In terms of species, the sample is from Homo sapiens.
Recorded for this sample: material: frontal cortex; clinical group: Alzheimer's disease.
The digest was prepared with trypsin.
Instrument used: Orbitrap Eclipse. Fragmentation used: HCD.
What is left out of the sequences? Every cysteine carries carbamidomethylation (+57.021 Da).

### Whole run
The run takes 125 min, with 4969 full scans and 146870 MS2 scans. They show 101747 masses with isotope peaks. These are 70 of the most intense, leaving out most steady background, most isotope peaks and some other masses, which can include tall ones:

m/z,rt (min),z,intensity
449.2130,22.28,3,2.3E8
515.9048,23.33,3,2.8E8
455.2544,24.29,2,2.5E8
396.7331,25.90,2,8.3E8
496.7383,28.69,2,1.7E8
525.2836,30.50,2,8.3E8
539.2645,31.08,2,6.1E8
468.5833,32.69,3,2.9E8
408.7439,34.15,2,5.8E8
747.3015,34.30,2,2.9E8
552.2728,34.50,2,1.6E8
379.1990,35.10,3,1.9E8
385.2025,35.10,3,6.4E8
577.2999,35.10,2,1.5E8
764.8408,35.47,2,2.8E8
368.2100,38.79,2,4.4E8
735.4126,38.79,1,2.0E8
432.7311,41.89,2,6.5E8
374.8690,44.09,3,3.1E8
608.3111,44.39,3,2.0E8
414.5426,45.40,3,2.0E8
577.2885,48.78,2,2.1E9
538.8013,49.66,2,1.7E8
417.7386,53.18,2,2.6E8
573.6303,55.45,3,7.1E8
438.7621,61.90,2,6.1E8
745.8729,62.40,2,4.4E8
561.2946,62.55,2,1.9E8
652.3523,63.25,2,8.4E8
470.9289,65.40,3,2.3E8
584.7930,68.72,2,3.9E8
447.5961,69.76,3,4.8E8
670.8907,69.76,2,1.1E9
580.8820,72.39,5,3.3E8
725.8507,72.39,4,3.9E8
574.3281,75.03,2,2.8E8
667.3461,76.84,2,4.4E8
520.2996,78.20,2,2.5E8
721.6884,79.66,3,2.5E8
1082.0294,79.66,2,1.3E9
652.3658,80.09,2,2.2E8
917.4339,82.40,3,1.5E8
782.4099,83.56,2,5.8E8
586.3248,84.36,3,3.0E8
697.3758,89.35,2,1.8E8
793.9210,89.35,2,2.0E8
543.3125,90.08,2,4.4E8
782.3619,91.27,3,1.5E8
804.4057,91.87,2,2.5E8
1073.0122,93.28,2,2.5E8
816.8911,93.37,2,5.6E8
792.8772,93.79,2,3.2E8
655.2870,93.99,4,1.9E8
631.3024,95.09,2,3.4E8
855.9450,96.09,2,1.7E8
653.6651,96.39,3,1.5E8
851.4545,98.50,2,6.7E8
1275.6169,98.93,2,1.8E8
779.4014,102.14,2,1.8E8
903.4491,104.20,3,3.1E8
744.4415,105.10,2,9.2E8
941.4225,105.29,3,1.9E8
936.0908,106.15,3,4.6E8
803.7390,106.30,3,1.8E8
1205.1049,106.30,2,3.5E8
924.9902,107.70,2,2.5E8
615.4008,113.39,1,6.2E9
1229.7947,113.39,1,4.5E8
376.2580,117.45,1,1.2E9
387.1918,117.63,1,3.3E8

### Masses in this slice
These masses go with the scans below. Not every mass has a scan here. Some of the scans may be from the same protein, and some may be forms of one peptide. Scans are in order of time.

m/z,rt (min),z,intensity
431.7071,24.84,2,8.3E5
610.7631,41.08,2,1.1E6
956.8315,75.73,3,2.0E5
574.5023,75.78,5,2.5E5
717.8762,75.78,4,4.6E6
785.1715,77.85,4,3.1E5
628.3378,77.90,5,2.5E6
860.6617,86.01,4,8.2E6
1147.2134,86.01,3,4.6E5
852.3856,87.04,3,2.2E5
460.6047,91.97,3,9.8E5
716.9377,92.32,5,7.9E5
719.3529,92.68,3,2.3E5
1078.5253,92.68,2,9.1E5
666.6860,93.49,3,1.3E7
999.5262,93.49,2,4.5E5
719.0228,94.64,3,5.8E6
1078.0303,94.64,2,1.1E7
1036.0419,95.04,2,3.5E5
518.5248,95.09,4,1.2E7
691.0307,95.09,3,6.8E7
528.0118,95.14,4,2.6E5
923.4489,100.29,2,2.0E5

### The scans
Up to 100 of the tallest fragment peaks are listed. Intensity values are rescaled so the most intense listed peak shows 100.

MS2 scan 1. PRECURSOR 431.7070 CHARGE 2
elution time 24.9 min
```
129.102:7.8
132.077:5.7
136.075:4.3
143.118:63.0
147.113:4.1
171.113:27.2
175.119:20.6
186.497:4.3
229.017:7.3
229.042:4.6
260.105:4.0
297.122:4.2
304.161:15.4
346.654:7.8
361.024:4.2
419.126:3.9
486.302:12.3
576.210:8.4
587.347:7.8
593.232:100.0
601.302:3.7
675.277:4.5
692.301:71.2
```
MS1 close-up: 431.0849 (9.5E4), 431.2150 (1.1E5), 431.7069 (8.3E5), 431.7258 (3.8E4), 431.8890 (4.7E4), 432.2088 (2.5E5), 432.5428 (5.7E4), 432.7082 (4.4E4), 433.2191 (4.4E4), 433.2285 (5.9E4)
Fragment ions: 175.119 y1+, 304.161 y2+, 593.232 y4+, 297.122 y4++, 692.301 y5+, 346.654 y5++, 171.113 b2+, 576.210 y4-NH3+, 675.277 y5-NH3+, 143.118 a2+, 260.105 internal VC
Top candidate: GLVCEER
Chance of being right: 0.90
Not ruled out: none
From: Ganglioside-induced differentiation-associated protein 1-like 1 (GDAP1L1, Q96MZ0)

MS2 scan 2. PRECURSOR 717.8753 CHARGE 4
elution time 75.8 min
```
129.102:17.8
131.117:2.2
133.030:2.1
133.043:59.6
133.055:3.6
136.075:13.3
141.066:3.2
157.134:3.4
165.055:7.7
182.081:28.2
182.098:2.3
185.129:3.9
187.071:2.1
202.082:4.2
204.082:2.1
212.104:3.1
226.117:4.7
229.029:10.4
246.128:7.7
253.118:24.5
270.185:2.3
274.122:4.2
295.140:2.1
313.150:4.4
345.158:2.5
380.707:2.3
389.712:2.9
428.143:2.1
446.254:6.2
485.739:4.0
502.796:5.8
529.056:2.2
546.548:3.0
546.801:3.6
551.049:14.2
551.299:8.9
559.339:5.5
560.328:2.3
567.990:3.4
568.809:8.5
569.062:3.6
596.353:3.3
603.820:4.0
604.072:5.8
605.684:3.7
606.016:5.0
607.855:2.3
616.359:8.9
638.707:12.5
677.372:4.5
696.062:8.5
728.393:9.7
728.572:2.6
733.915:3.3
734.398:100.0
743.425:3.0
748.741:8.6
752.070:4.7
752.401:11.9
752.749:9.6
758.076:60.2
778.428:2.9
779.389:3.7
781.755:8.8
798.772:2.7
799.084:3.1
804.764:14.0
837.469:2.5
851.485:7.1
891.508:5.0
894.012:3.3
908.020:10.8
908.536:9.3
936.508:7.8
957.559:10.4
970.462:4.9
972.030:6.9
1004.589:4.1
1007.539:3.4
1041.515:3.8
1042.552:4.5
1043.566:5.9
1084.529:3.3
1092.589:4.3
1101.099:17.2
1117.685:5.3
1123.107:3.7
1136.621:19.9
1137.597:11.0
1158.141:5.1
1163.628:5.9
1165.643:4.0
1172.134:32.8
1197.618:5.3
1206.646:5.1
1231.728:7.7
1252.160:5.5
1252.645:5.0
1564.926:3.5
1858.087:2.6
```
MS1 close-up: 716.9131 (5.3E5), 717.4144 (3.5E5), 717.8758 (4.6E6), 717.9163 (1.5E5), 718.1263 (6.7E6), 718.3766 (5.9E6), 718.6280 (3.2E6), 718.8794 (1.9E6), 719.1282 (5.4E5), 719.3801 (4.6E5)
Fragment ions: 182.081 y1+, 253.118 y2+, 202.082 b2+, 677.372 b6+, 778.428 b7+, 389.712 b7++, 891.508 b8+, 446.254 b8++, 1004.589 b9+, 502.796 b9++, 1117.685 b10+, 559.339 b10++, 1231.728 b11+, 616.359 b11++, 851.485 b15++, 567.990 b15+++, 908.020 b16++, 605.684 b16+++, 957.559 b17++, 638.707 b17+++, 1043.566 b19++, 696.062 b19+++, 1101.099 b20++, 734.398 b20+++, 1136.621 b21++, 758.076 b21+++, 1172.134 b22++, 781.755 b22+++, 1252.160 b23++, 313.150 b3-NH3+, 380.707 b7-H2O++, 607.855 b11-NH3++, 1092.589 b20-NH3++, 1163.628 b22-NH3++, 157.134 internal IA-CO, 185.129 internal IA, 187.071 internal DA, 212.104 internal NP, 246.128 internal CI-CO, 274.122 internal CI, 345.158 internal ACI, 133.043 imm(C(cam)), 136.075 imm(Y), 606.016 b16+++ M+1
Top candidate: SNKPIHTIILNPHVHLVGDDAACIAY
Chance of being right: 0.99
Not ruled out: none
From: Calcium/calmodulin-dependent protein kinase type II subunit delta (CAMK2D, Q13557)

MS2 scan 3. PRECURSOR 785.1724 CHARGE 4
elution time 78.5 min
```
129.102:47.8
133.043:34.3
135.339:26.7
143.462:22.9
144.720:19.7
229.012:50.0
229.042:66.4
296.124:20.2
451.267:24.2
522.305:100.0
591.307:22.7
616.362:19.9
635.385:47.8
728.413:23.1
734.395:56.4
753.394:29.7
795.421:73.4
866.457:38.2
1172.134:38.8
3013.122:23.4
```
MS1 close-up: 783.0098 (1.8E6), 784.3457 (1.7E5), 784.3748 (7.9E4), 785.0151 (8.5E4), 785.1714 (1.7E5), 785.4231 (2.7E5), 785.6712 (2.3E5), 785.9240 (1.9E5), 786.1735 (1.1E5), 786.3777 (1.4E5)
Relative to scan 2, the neutral mass is about 269.19 Da heavier. Recurring here: that scan's b11++, b20+++ and b22++. Moved by the same mass: scan 2's y1+ to 451.267 (y3+ here), y2+ to 522.305 (y4+ here).
Fragment ions: 451.267 y3+, 522.305 y4+, 635.385 y5+, 795.421 y6+, 866.457 y7+, 616.362 b11++, 734.395 b20+++, 1172.134 b22++, 133.043 imm(C(cam))
Top candidate: SNKPIHTIILNPHVHLVGDDAACIAYIR
Chance of being right: 0.90
Not ruled out: none
From: Calcium/calmodulin-dependent protein kinase type II subunit delta (CAMK2D, Q13557)

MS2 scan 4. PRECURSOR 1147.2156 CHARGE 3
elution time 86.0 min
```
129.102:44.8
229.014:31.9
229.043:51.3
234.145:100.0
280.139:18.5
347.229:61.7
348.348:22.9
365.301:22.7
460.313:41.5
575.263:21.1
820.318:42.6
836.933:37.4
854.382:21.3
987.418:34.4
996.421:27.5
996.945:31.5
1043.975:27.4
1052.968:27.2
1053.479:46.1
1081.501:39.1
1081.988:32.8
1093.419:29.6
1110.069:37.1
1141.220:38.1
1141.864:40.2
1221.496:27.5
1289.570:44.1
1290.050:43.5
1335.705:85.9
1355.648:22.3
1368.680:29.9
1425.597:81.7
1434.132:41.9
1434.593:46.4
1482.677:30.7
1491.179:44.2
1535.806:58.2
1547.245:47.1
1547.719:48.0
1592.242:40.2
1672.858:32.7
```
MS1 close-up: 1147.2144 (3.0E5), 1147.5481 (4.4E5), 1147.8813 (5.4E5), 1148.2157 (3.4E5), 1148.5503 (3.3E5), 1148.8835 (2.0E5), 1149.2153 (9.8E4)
Fragment ions: 234.145 y2+, 347.229 y3+, 460.313 y4+, 1335.705 y15+, 1535.806 y17+, 1672.858 y18+, 836.933 y18++, 1110.069 y23++, 820.318 b7+, 1093.419 b9+, 1221.496 b10+, 1425.597 b12+, 996.421 b17++, 1052.968 b18++, 1081.501 b19++, 1289.570 b25++, 1434.132 b28++, 129.102 y1-H2O+, 1482.677 y29-H2O++, 1547.245 y30-H2O++, 1547.719 y30-NH3++, 987.418 b17-H2O++, 1043.975 b18-H2O++, 1141.220 p-H2O+++, 1053.479 b18++ M+1
Top candidate: KEAESCDCLQGFQLTHSLGGGTGSGMGTLLISK
Chance of being right: 0.65
Not ruled out: KEAESCDCLQGFQLTHSLGGGTGSGMGTLLLSK (0.25)
The sequence fits with Ile and with Leu.
From: Tubulin beta-4A chain (TUBB4A, P04350) (or a close relative)

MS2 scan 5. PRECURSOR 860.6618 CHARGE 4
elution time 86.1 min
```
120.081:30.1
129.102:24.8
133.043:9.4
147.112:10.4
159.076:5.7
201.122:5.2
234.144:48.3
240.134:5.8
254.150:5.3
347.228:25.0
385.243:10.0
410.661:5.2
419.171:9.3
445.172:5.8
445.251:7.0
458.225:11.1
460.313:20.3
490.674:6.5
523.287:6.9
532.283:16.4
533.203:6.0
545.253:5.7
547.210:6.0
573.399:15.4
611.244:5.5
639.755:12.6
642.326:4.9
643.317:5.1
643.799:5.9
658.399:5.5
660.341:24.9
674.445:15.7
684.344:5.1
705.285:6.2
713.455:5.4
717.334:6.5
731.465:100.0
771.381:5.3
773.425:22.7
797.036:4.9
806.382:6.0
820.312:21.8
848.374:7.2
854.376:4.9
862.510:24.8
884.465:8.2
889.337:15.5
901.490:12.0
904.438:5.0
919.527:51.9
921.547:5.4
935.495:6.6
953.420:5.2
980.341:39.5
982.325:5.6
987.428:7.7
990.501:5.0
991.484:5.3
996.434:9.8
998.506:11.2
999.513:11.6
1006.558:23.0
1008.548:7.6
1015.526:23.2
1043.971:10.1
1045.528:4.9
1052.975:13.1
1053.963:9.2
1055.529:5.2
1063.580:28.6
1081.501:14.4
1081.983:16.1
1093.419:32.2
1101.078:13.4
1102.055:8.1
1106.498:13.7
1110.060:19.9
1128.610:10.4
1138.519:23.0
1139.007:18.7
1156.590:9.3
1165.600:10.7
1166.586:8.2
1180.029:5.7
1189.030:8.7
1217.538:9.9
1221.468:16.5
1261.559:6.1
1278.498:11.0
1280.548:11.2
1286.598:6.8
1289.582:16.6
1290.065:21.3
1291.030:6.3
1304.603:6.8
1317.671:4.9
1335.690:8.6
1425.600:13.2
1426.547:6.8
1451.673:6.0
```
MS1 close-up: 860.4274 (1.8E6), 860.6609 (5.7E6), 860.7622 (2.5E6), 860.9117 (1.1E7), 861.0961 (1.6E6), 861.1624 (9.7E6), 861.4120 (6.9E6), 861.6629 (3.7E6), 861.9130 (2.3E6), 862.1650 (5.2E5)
Fragment ions: 147.112 y1+, 234.144 y2+, 347.228 y3+, 460.313 y4+, 573.399 y5+, 674.445 y6+, 731.465 y7+, 862.510 y8+, 919.527 y9+, 1006.558 y10+, 1063.580 y11+, 1335.690 y15+, 1110.060 y23++, 458.225 b4+, 545.253 b5+, 705.285 b6+, 820.312 b7+, 410.661 b7++, 980.341 b8+, 490.674 b8++, 1093.419 b9+, 547.210 b9++, 1221.468 b10+, 611.244 b10++, 1278.498 b11+, 639.755 b11++, 996.434 b17++, 1052.975 b18++, 1138.519 b21++, 1189.030 b22++, 1217.538 b23++, 1289.582 b25++, 129.102 y1-H2O+, 713.455 y7-H2O+, 523.287 y11-H2O++, 1317.671 y15-H2O+, 935.495 y20-NH3++, 999.513 y21-NH3++, 1101.078 y23-H2O++, 1165.600 y24-NH3++, 240.134 b2-H2O+, 987.428 b17-H2O++, 1043.971 b18-H2O++, 1180.029 b22-H2O++, 1280.548 b25-H2O++, 159.076 internal GT, 201.122 internal SL, 385.243 internal GTLL, 120.081 imm(F), 133.043 imm(C(cam))
Top candidate: KEAESCDCLQGFQLTHSLGGGTGSGMGTLLISK
Chance of being right: 0.70
Not ruled out: KEAESCDCLQGFQLTHSLGGGTGSGMGTLLLSK (0.30)
The sequence fits with Ile and with Leu.
From: Tubulin beta-4A chain (TUBB4A, P04350) (or a close relative)

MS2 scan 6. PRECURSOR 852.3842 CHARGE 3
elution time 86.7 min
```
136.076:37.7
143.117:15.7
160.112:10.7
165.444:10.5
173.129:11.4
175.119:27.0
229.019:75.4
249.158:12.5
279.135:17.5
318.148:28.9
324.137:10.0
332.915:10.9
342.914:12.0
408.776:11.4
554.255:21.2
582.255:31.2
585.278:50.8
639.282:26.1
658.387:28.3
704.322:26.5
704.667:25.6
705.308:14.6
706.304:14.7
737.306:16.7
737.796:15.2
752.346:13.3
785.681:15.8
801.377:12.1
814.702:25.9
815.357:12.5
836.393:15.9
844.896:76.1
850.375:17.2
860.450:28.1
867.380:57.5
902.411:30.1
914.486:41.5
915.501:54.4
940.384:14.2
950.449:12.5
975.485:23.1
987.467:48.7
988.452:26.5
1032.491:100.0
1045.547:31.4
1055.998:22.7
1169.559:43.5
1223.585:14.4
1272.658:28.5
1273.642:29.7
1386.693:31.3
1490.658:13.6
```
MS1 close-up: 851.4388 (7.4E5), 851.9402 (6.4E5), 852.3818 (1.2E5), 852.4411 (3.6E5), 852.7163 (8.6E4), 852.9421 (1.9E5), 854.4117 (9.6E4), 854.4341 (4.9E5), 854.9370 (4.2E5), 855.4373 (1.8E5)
Fragment ions: 175.119 y1+, 658.387 y5+, 860.450 y7+, 975.485 y8+, 1032.491 y9+, 1169.559 y10+, 585.278 y10++, 1490.658 y13+, 844.896 y15++, 902.411 y16++, 987.467 y18++, 1055.998 y19++, 814.702 y22+++, 582.255 b5+, 639.282 b6+, 752.346 b7+, 867.380 b8+, 836.393 y15-NH3++, 950.449 y17-NH3++, 940.384 b18-H2O++, 173.129 a2+, 554.255 a5+, 136.076 imm(Y)
Top candidate: ISDEHGIDPTGTYHGDSDLQLER
Chance of being right: 0.90
Not ruled out: none
From: Tubulin beta-4A chain (TUBB4A, P04350) (or a close relative)

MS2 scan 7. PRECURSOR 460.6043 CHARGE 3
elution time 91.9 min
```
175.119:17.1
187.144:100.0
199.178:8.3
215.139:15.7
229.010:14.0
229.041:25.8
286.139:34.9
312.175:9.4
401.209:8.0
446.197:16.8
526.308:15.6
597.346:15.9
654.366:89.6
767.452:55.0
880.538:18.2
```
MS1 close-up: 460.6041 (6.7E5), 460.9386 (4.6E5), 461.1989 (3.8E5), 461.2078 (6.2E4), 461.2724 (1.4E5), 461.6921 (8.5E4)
Fragment ions: 175.119 y1+, 312.175 y2+, 526.308 y4+, 597.346 y5+, 654.366 y6+, 767.452 y7+, 880.538 y8+, 215.139 b2+, 401.209 b4+, 187.144 a2+, 286.139 internal ADV
Top candidate: TLADVLLGATLHR
Chance of being right: 0.99
Not ruled out: none
From: Ganglioside-induced differentiation-associated protein 1-like 1 (GDAP1L1, Q96MZ0)

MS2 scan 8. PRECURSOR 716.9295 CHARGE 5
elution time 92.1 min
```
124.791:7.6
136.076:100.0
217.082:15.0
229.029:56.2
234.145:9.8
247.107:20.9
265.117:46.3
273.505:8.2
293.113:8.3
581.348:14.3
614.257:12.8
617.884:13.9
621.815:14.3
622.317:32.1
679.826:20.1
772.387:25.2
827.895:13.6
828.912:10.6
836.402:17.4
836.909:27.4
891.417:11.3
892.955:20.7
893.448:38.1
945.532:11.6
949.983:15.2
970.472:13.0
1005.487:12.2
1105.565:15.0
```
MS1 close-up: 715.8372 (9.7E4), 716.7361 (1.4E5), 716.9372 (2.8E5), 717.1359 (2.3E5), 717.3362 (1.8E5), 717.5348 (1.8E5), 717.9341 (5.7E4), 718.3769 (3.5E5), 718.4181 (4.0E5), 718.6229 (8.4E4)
Fragment ions: 581.348 y5+, 945.532 y8+, 1105.565 y9+, 621.815 y10++, 772.387 y13++, 836.909 y14++, 893.448 y15++, 949.983 y16++, 970.472 y25+++, 293.113 b2+, 827.895 y14-H2O++, 1005.487 y17-NH3++, 265.117 a2+, 217.082 internal SE, 136.076 imm(Y)
Top candidate: EYYSEADASHCIQQILESVN[Deamidated]HCHLNGIVHR
Chance of being right: 0.75
Not ruled out: EYYSEADASHCIQQILESVNHCHLN[Deamidated]GIVHR (0.05)
Localization is not certain.
From: Calcium/calmodulin-dependent protein kinase type II subunit delta (CAMK2D, Q13557)

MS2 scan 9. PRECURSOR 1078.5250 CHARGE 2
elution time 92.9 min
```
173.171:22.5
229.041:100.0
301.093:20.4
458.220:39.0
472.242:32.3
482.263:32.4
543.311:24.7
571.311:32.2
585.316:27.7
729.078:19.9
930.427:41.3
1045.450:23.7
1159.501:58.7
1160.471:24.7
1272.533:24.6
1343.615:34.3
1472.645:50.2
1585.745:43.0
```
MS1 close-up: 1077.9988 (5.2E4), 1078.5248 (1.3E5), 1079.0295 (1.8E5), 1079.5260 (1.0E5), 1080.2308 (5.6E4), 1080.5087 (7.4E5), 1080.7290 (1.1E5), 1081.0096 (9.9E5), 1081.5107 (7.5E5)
Fragment ions: 482.263 y4+, 930.427 y8+, 1045.450 y9+, 1159.501 y10+, 1343.615 y12+, 1472.645 y13+, 1585.745 y14+, 458.220 b4+, 571.311 b5+, 472.242 internal TEQL
Top candidate: VTEQLIEAINN[Deamidated]GDFEAYTK
Chance of being right: 0.90
Not ruled out: none
From: Calcium/calmodulin-dependent protein kinase type II subunit delta (CAMK2D, Q13557)

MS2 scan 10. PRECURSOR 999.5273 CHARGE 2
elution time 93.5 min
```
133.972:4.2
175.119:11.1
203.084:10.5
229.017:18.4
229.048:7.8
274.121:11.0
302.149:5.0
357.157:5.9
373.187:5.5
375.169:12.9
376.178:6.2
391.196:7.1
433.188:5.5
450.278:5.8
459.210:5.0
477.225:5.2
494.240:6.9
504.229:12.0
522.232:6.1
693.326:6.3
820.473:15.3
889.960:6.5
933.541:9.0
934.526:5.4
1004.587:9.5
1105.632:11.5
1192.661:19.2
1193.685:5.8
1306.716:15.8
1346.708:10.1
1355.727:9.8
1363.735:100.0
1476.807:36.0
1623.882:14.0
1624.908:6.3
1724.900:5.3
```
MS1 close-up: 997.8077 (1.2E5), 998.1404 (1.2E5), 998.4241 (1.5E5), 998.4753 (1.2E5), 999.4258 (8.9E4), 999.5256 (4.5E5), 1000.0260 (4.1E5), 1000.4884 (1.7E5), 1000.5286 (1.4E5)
Fragment ions: 175.119 y1+, 450.278 y3+, 820.473 y6+, 933.541 y7+, 1004.587 y8+, 1105.632 y9+, 1192.661 y10+, 1306.716 y11+, 1363.735 y12+, 1476.807 y13+, 1623.882 y14+, 1724.900 y15+, 203.084 b2+, 274.121 b3+, 375.169 b4+, 522.232 b5+, 1346.708 y12-NH3+, 889.960 y16-NH3++, 357.157 b4-H2O+, 504.229 b5-H2O+, 494.240 a5+, 391.196 internal AATF
Top candidate: MAATFIGNSTAIQELFKR
Chance of being right: 0.99
Not ruled out: none
From: Tubulin beta-4A chain (TUBB4A, P04350)

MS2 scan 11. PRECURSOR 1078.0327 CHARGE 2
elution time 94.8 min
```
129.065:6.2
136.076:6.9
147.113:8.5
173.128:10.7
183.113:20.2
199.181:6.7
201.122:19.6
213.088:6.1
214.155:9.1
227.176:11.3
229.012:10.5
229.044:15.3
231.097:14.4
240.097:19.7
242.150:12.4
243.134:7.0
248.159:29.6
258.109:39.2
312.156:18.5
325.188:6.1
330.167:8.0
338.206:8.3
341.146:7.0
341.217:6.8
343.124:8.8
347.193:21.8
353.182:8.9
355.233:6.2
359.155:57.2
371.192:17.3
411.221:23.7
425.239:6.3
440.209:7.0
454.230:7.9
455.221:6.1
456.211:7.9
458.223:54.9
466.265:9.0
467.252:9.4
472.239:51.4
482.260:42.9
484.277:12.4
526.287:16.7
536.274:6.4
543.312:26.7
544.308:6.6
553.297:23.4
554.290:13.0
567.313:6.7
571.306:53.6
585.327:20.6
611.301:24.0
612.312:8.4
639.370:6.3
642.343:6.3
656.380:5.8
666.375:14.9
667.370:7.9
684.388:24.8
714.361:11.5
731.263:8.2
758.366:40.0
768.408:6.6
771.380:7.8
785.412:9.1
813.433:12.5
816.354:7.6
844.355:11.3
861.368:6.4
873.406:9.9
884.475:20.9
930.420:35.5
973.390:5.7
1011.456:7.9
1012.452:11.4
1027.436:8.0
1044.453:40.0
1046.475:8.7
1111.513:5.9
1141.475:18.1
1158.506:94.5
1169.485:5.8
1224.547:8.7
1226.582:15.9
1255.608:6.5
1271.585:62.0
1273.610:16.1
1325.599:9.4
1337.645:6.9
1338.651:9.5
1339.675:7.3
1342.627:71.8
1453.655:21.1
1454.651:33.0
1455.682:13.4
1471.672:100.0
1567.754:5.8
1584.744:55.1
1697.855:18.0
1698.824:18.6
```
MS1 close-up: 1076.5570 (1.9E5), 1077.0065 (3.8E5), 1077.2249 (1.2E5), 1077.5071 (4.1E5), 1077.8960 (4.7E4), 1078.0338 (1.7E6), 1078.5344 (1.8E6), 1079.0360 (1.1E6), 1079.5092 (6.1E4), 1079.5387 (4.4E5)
Relative to scan 9, this peptide measures about 0.98 Da lighter. The peaks in common include that scan's b4+, b5+, y4+ and y8+. Shifted by that mass: scan 9's y9+ to 1044.453, y10+ to 1158.506, y12+ to 1342.627, y13+ to 1471.672, y14+ to 1584.744.
Fragment ions: 147.113 y1+, 248.159 y2+, 411.221 y3+, 482.260 y4+, 611.301 y5+, 758.366 y6+, 873.406 y7+, 930.420 y8+, 1044.453 y9+, 1158.506 y10+, 1271.585 y11+, 1342.627 y12+, 1471.672 y13+, 1584.744 y14+, 1697.855 y15+, 201.122 b2+, 330.167 b3+, 458.223 b4+, 571.306 b5+, 684.388 b6+, 813.433 b7+, 884.475 b8+, 1027.436 y9-NH3+, 1141.475 y10-NH3+, 1325.599 y12-NH3+, 1453.655 y13-H2O+, 1454.651 y13-NH3+, 1567.754 y14-NH3+, 183.113 b2-H2O+, 312.156 b3-H2O+, 440.209 b4-H2O+, 553.297 b5-H2O+, 554.290 b5-NH3+, 666.375 b6-H2O+, 667.370 b6-NH3+, 173.128 a2+, 543.312 a5+, 199.181 internal LI-CO, 213.088 internal TE-H2O, 214.155 internal QL-CO, 227.176 internal LI, 231.097 internal TE, 240.097 internal EQ-H2O, 242.150 internal QL, 243.134 internal IE, 258.109 internal EQ, 341.146 internal TEQ-H2O, 353.182 internal EQL-H2O, 355.233 internal QLI, 359.155 internal TEQ, 371.192 internal EQL, 472.239 internal TEQL, 484.277 internal EQLI, 136.076 imm(Y)
Top candidate: VTEQLIEAINNGDFEAYTK
Chance of being right: 0.99
Not ruled out: none
From: Calcium/calmodulin-dependent protein kinase type II subunit delta (CAMK2D, Q13557)

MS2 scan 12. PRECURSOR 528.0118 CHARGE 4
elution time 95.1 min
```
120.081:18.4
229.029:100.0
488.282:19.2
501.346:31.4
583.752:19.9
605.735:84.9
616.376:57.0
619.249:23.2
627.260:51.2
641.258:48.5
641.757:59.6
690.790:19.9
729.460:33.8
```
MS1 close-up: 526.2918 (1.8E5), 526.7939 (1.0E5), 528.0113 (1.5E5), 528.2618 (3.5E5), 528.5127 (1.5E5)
Fragment ions: 501.346 y4+, 616.376 y5+, 729.460 y6+, 605.735 b11++, 641.258 b12++, 690.790 b13++, 641.757 b12++ M+1
Top candidate: GHYTEGAELVDAVLDVVRK + a calcium ion in place of two protons (+37.947 Da) (site open)
Chance of being right: 0.40
Not ruled out: none
From: Tubulin beta-4A chain (TUBB4A, P04350) (or a close relative), if the peptide is right

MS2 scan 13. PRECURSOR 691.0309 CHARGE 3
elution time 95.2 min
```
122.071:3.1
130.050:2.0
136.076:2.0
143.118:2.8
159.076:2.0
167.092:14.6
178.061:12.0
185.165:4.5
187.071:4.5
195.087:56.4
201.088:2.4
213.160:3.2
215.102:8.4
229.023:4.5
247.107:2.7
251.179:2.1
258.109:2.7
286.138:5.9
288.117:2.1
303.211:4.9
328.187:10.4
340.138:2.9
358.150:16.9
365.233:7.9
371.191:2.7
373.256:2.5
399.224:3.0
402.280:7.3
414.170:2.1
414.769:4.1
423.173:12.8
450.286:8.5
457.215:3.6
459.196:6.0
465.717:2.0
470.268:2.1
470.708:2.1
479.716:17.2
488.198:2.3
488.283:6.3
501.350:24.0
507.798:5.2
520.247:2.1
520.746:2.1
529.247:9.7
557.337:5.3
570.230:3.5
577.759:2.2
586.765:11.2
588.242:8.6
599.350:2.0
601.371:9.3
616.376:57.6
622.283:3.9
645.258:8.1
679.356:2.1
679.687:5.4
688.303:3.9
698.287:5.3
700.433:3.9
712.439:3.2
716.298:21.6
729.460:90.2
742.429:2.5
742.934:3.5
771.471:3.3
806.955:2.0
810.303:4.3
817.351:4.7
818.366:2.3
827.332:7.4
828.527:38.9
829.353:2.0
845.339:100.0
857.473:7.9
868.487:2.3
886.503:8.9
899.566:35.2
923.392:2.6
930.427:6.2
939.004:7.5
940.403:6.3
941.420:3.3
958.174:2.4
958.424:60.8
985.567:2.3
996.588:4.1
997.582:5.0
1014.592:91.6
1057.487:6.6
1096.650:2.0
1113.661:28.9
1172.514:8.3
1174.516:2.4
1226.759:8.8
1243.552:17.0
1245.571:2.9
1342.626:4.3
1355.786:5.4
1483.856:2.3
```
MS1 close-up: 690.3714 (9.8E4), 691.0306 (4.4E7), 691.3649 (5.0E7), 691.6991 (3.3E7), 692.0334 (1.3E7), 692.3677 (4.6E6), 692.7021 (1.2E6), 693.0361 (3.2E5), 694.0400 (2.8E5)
Fragment ions: 303.211 y2+, 402.280 y3+, 501.350 y4+, 251.179 y4++, 616.376 y5+, 729.460 y6+, 365.233 y6++, 828.527 y7+, 414.769 y7++, 899.566 y8+, 450.286 y8++, 1014.592 y9+, 507.798 y9++, 1113.661 y10+, 557.337 y10++, 1226.759 y11+, 1355.786 y12+, 1483.856 y14+, 742.429 y14++, 806.955 y15++, 857.473 y16++, 939.004 y17++, 195.087 b2+, 358.150 b3+, 459.196 b4+, 588.242 b5+, 645.258 b6+, 716.298 b7+, 845.339 b8+, 423.173 b8++, 958.424 b9+, 479.716 b9++, 1057.487 b10+, 529.247 b10++, 1172.514 b11+, 586.765 b11++, 1243.552 b12+, 622.283 b12++, 1342.626 b13+, 599.350 y5-NH3+, 712.439 y6-NH3+, 996.588 y9-H2O+, 340.138 b3-H2O+, 570.230 b5-H2O+, 698.287 b7-H2O+, 827.332 b8-H2O+, 414.170 b8-H2O++, 940.403 b9-H2O+, 470.708 b9-H2O++, 520.247 b10-H2O++, 577.759 b11-H2O++, 167.092 a2+, 688.303 a7+, 817.351 a8+, 930.427 a9+, 159.076 internal EG-CO, 185.165 internal LV-CO, 187.071 internal EG, 201.088 internal AE, 213.160 internal LV, 215.102 internal VD, 258.109 internal EGA, 286.138 internal VDA, 288.117 internal TEG, 328.187 internal LVD, 371.191 internal GAEL, 399.224 internal LVDA, 470.268 internal DVVR, 136.076 imm(Y), 520.746 b10-H2O++ M+1, 742.934 y14++ M+1, 997.582 y9-H2O+ M+1
Top candidate: GHYTEGAELVDAVLDVVRK
Chance of being right: 0.99
Not ruled out: none
From: Tubulin beta-4A chain (TUBB4A, P04350) (or a close relative)

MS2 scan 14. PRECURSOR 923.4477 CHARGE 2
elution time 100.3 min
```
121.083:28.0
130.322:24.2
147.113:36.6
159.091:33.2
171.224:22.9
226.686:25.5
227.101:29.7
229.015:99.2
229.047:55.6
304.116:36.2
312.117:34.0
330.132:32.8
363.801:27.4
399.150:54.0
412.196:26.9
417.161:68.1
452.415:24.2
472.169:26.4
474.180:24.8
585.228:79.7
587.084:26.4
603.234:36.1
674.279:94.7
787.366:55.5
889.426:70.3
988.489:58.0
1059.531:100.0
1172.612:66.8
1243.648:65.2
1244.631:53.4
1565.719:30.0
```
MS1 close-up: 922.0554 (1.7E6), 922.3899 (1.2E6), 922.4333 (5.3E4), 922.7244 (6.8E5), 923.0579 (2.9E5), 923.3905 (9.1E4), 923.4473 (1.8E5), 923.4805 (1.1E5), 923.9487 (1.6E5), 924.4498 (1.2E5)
Fragment ions: 147.113 y1+, 889.426 y8+, 988.489 y9+, 1059.531 y10+, 1172.612 y11+, 1243.648 y12+, 330.132 b3+, 417.161 b4+, 603.234 b5+, 674.279 b6+, 787.366 b7+, 312.117 b3-H2O+, 399.150 b4-H2O+, 585.228 b5-H2O+, 304.116 internal TDS, 159.091 imm(W)
Top candidate: [Acetyl]-ATDSWALAVDEQEAAVK
Chance of being right: 0.99
Not ruled out: none
From: ATP-dependent RNA helicase DDX19A (DDX19A, Q9NUU7)

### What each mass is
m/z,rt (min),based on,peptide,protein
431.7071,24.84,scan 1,GLVCEER,GDAP1L1
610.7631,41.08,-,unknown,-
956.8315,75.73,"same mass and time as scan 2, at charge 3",SNKPIHTIILNPHVHLVGDDAACIAY,CAMK2D
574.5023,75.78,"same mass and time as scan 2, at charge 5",SNKPIHTIILNPHVHLVGDDAACIAY,CAMK2D
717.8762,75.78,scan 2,SNKPIHTIILNPHVHLVGDDAACIAY,CAMK2D
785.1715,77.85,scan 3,SNKPIHTIILNPHVHLVGDDAACIAYIR,CAMK2D
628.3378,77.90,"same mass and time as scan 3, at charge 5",SNKPIHTIILNPHVHLVGDDAACIAYIR,CAMK2D
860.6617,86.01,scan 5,KEAESCDCLQGFQLTHSLGGGTGSGMGTLLISK (I or L uncertain),TUBB4A (or a close relative)
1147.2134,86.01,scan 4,KEAESCDCLQGFQLTHSLGGGTGSGMGTLLISK (I or L uncertain),TUBB4A (or a close relative)
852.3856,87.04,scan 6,ISDEHGIDPTGTYHGDSDLQLER,TUBB4A (or a close relative)
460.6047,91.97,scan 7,TLADVLLGATLHR,GDAP1L1
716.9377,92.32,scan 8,EYYSEADASHCIQQILESVN[Deamidated]HCHLNGIVHR (site uncertain),CAMK2D
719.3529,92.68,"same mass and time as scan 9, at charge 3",VTEQLIEAINN[Deamidated]GDFEAYTK,CAMK2D
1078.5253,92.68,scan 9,VTEQLIEAINN[Deamidated]GDFEAYTK,CAMK2D
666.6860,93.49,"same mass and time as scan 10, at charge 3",MAATFIGNSTAIQELFKR,TUBB4A
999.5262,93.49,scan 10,MAATFIGNSTAIQELFKR,TUBB4A
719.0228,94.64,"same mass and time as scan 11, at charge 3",VTEQLIEAINNGDFEAYTK,CAMK2D
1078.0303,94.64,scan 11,VTEQLIEAINNGDFEAYTK,CAMK2D
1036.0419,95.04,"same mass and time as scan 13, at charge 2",GHYTEGAELVDAVLDVVRK,TUBB4A (or a close relative)
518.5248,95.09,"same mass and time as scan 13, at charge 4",GHYTEGAELVDAVLDVVRK,TUBB4A (or a close relative)
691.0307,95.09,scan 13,GHYTEGAELVDAVLDVVRK,TUBB4A (or a close relative)
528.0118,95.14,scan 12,GHYTEGAELVDAVLDVVRK with a calcium ion in place of two protons (+37.947 Da); the site is not settled (only a guess),"TUBB4A (or a close relative), if the peptide is right"
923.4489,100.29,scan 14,[Acetyl]-ATDSWALAVDEQEAAVK,DDX19A

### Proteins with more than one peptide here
- Scans 1 and 7: 2 peptides of Ganglioside-induced differentiation-associated protein 1-like 1 (GDAP1L1, Q96MZ0). These scans cover residues 69-75 and 267-279 of its 367 residues.
- Scans 2, 3, 8, 9 and 11: 4 peptides of Calcium/calmodulin-dependent protein kinase type II subunit delta (CAMK2D, Q13557). These scans cover residues 106-135, 353-371 and 406-433 of its 499 residues.
- Scans 4, 5, 6, 10 and 13: 4 peptides of Tubulin beta-4A chain (TUBB4A, P04350). These scans cover residues 24-46, 104-154 and 363-380 of its 444 residues. 3 of the peptides could also come from a close relative. Scan 12 may belong here too.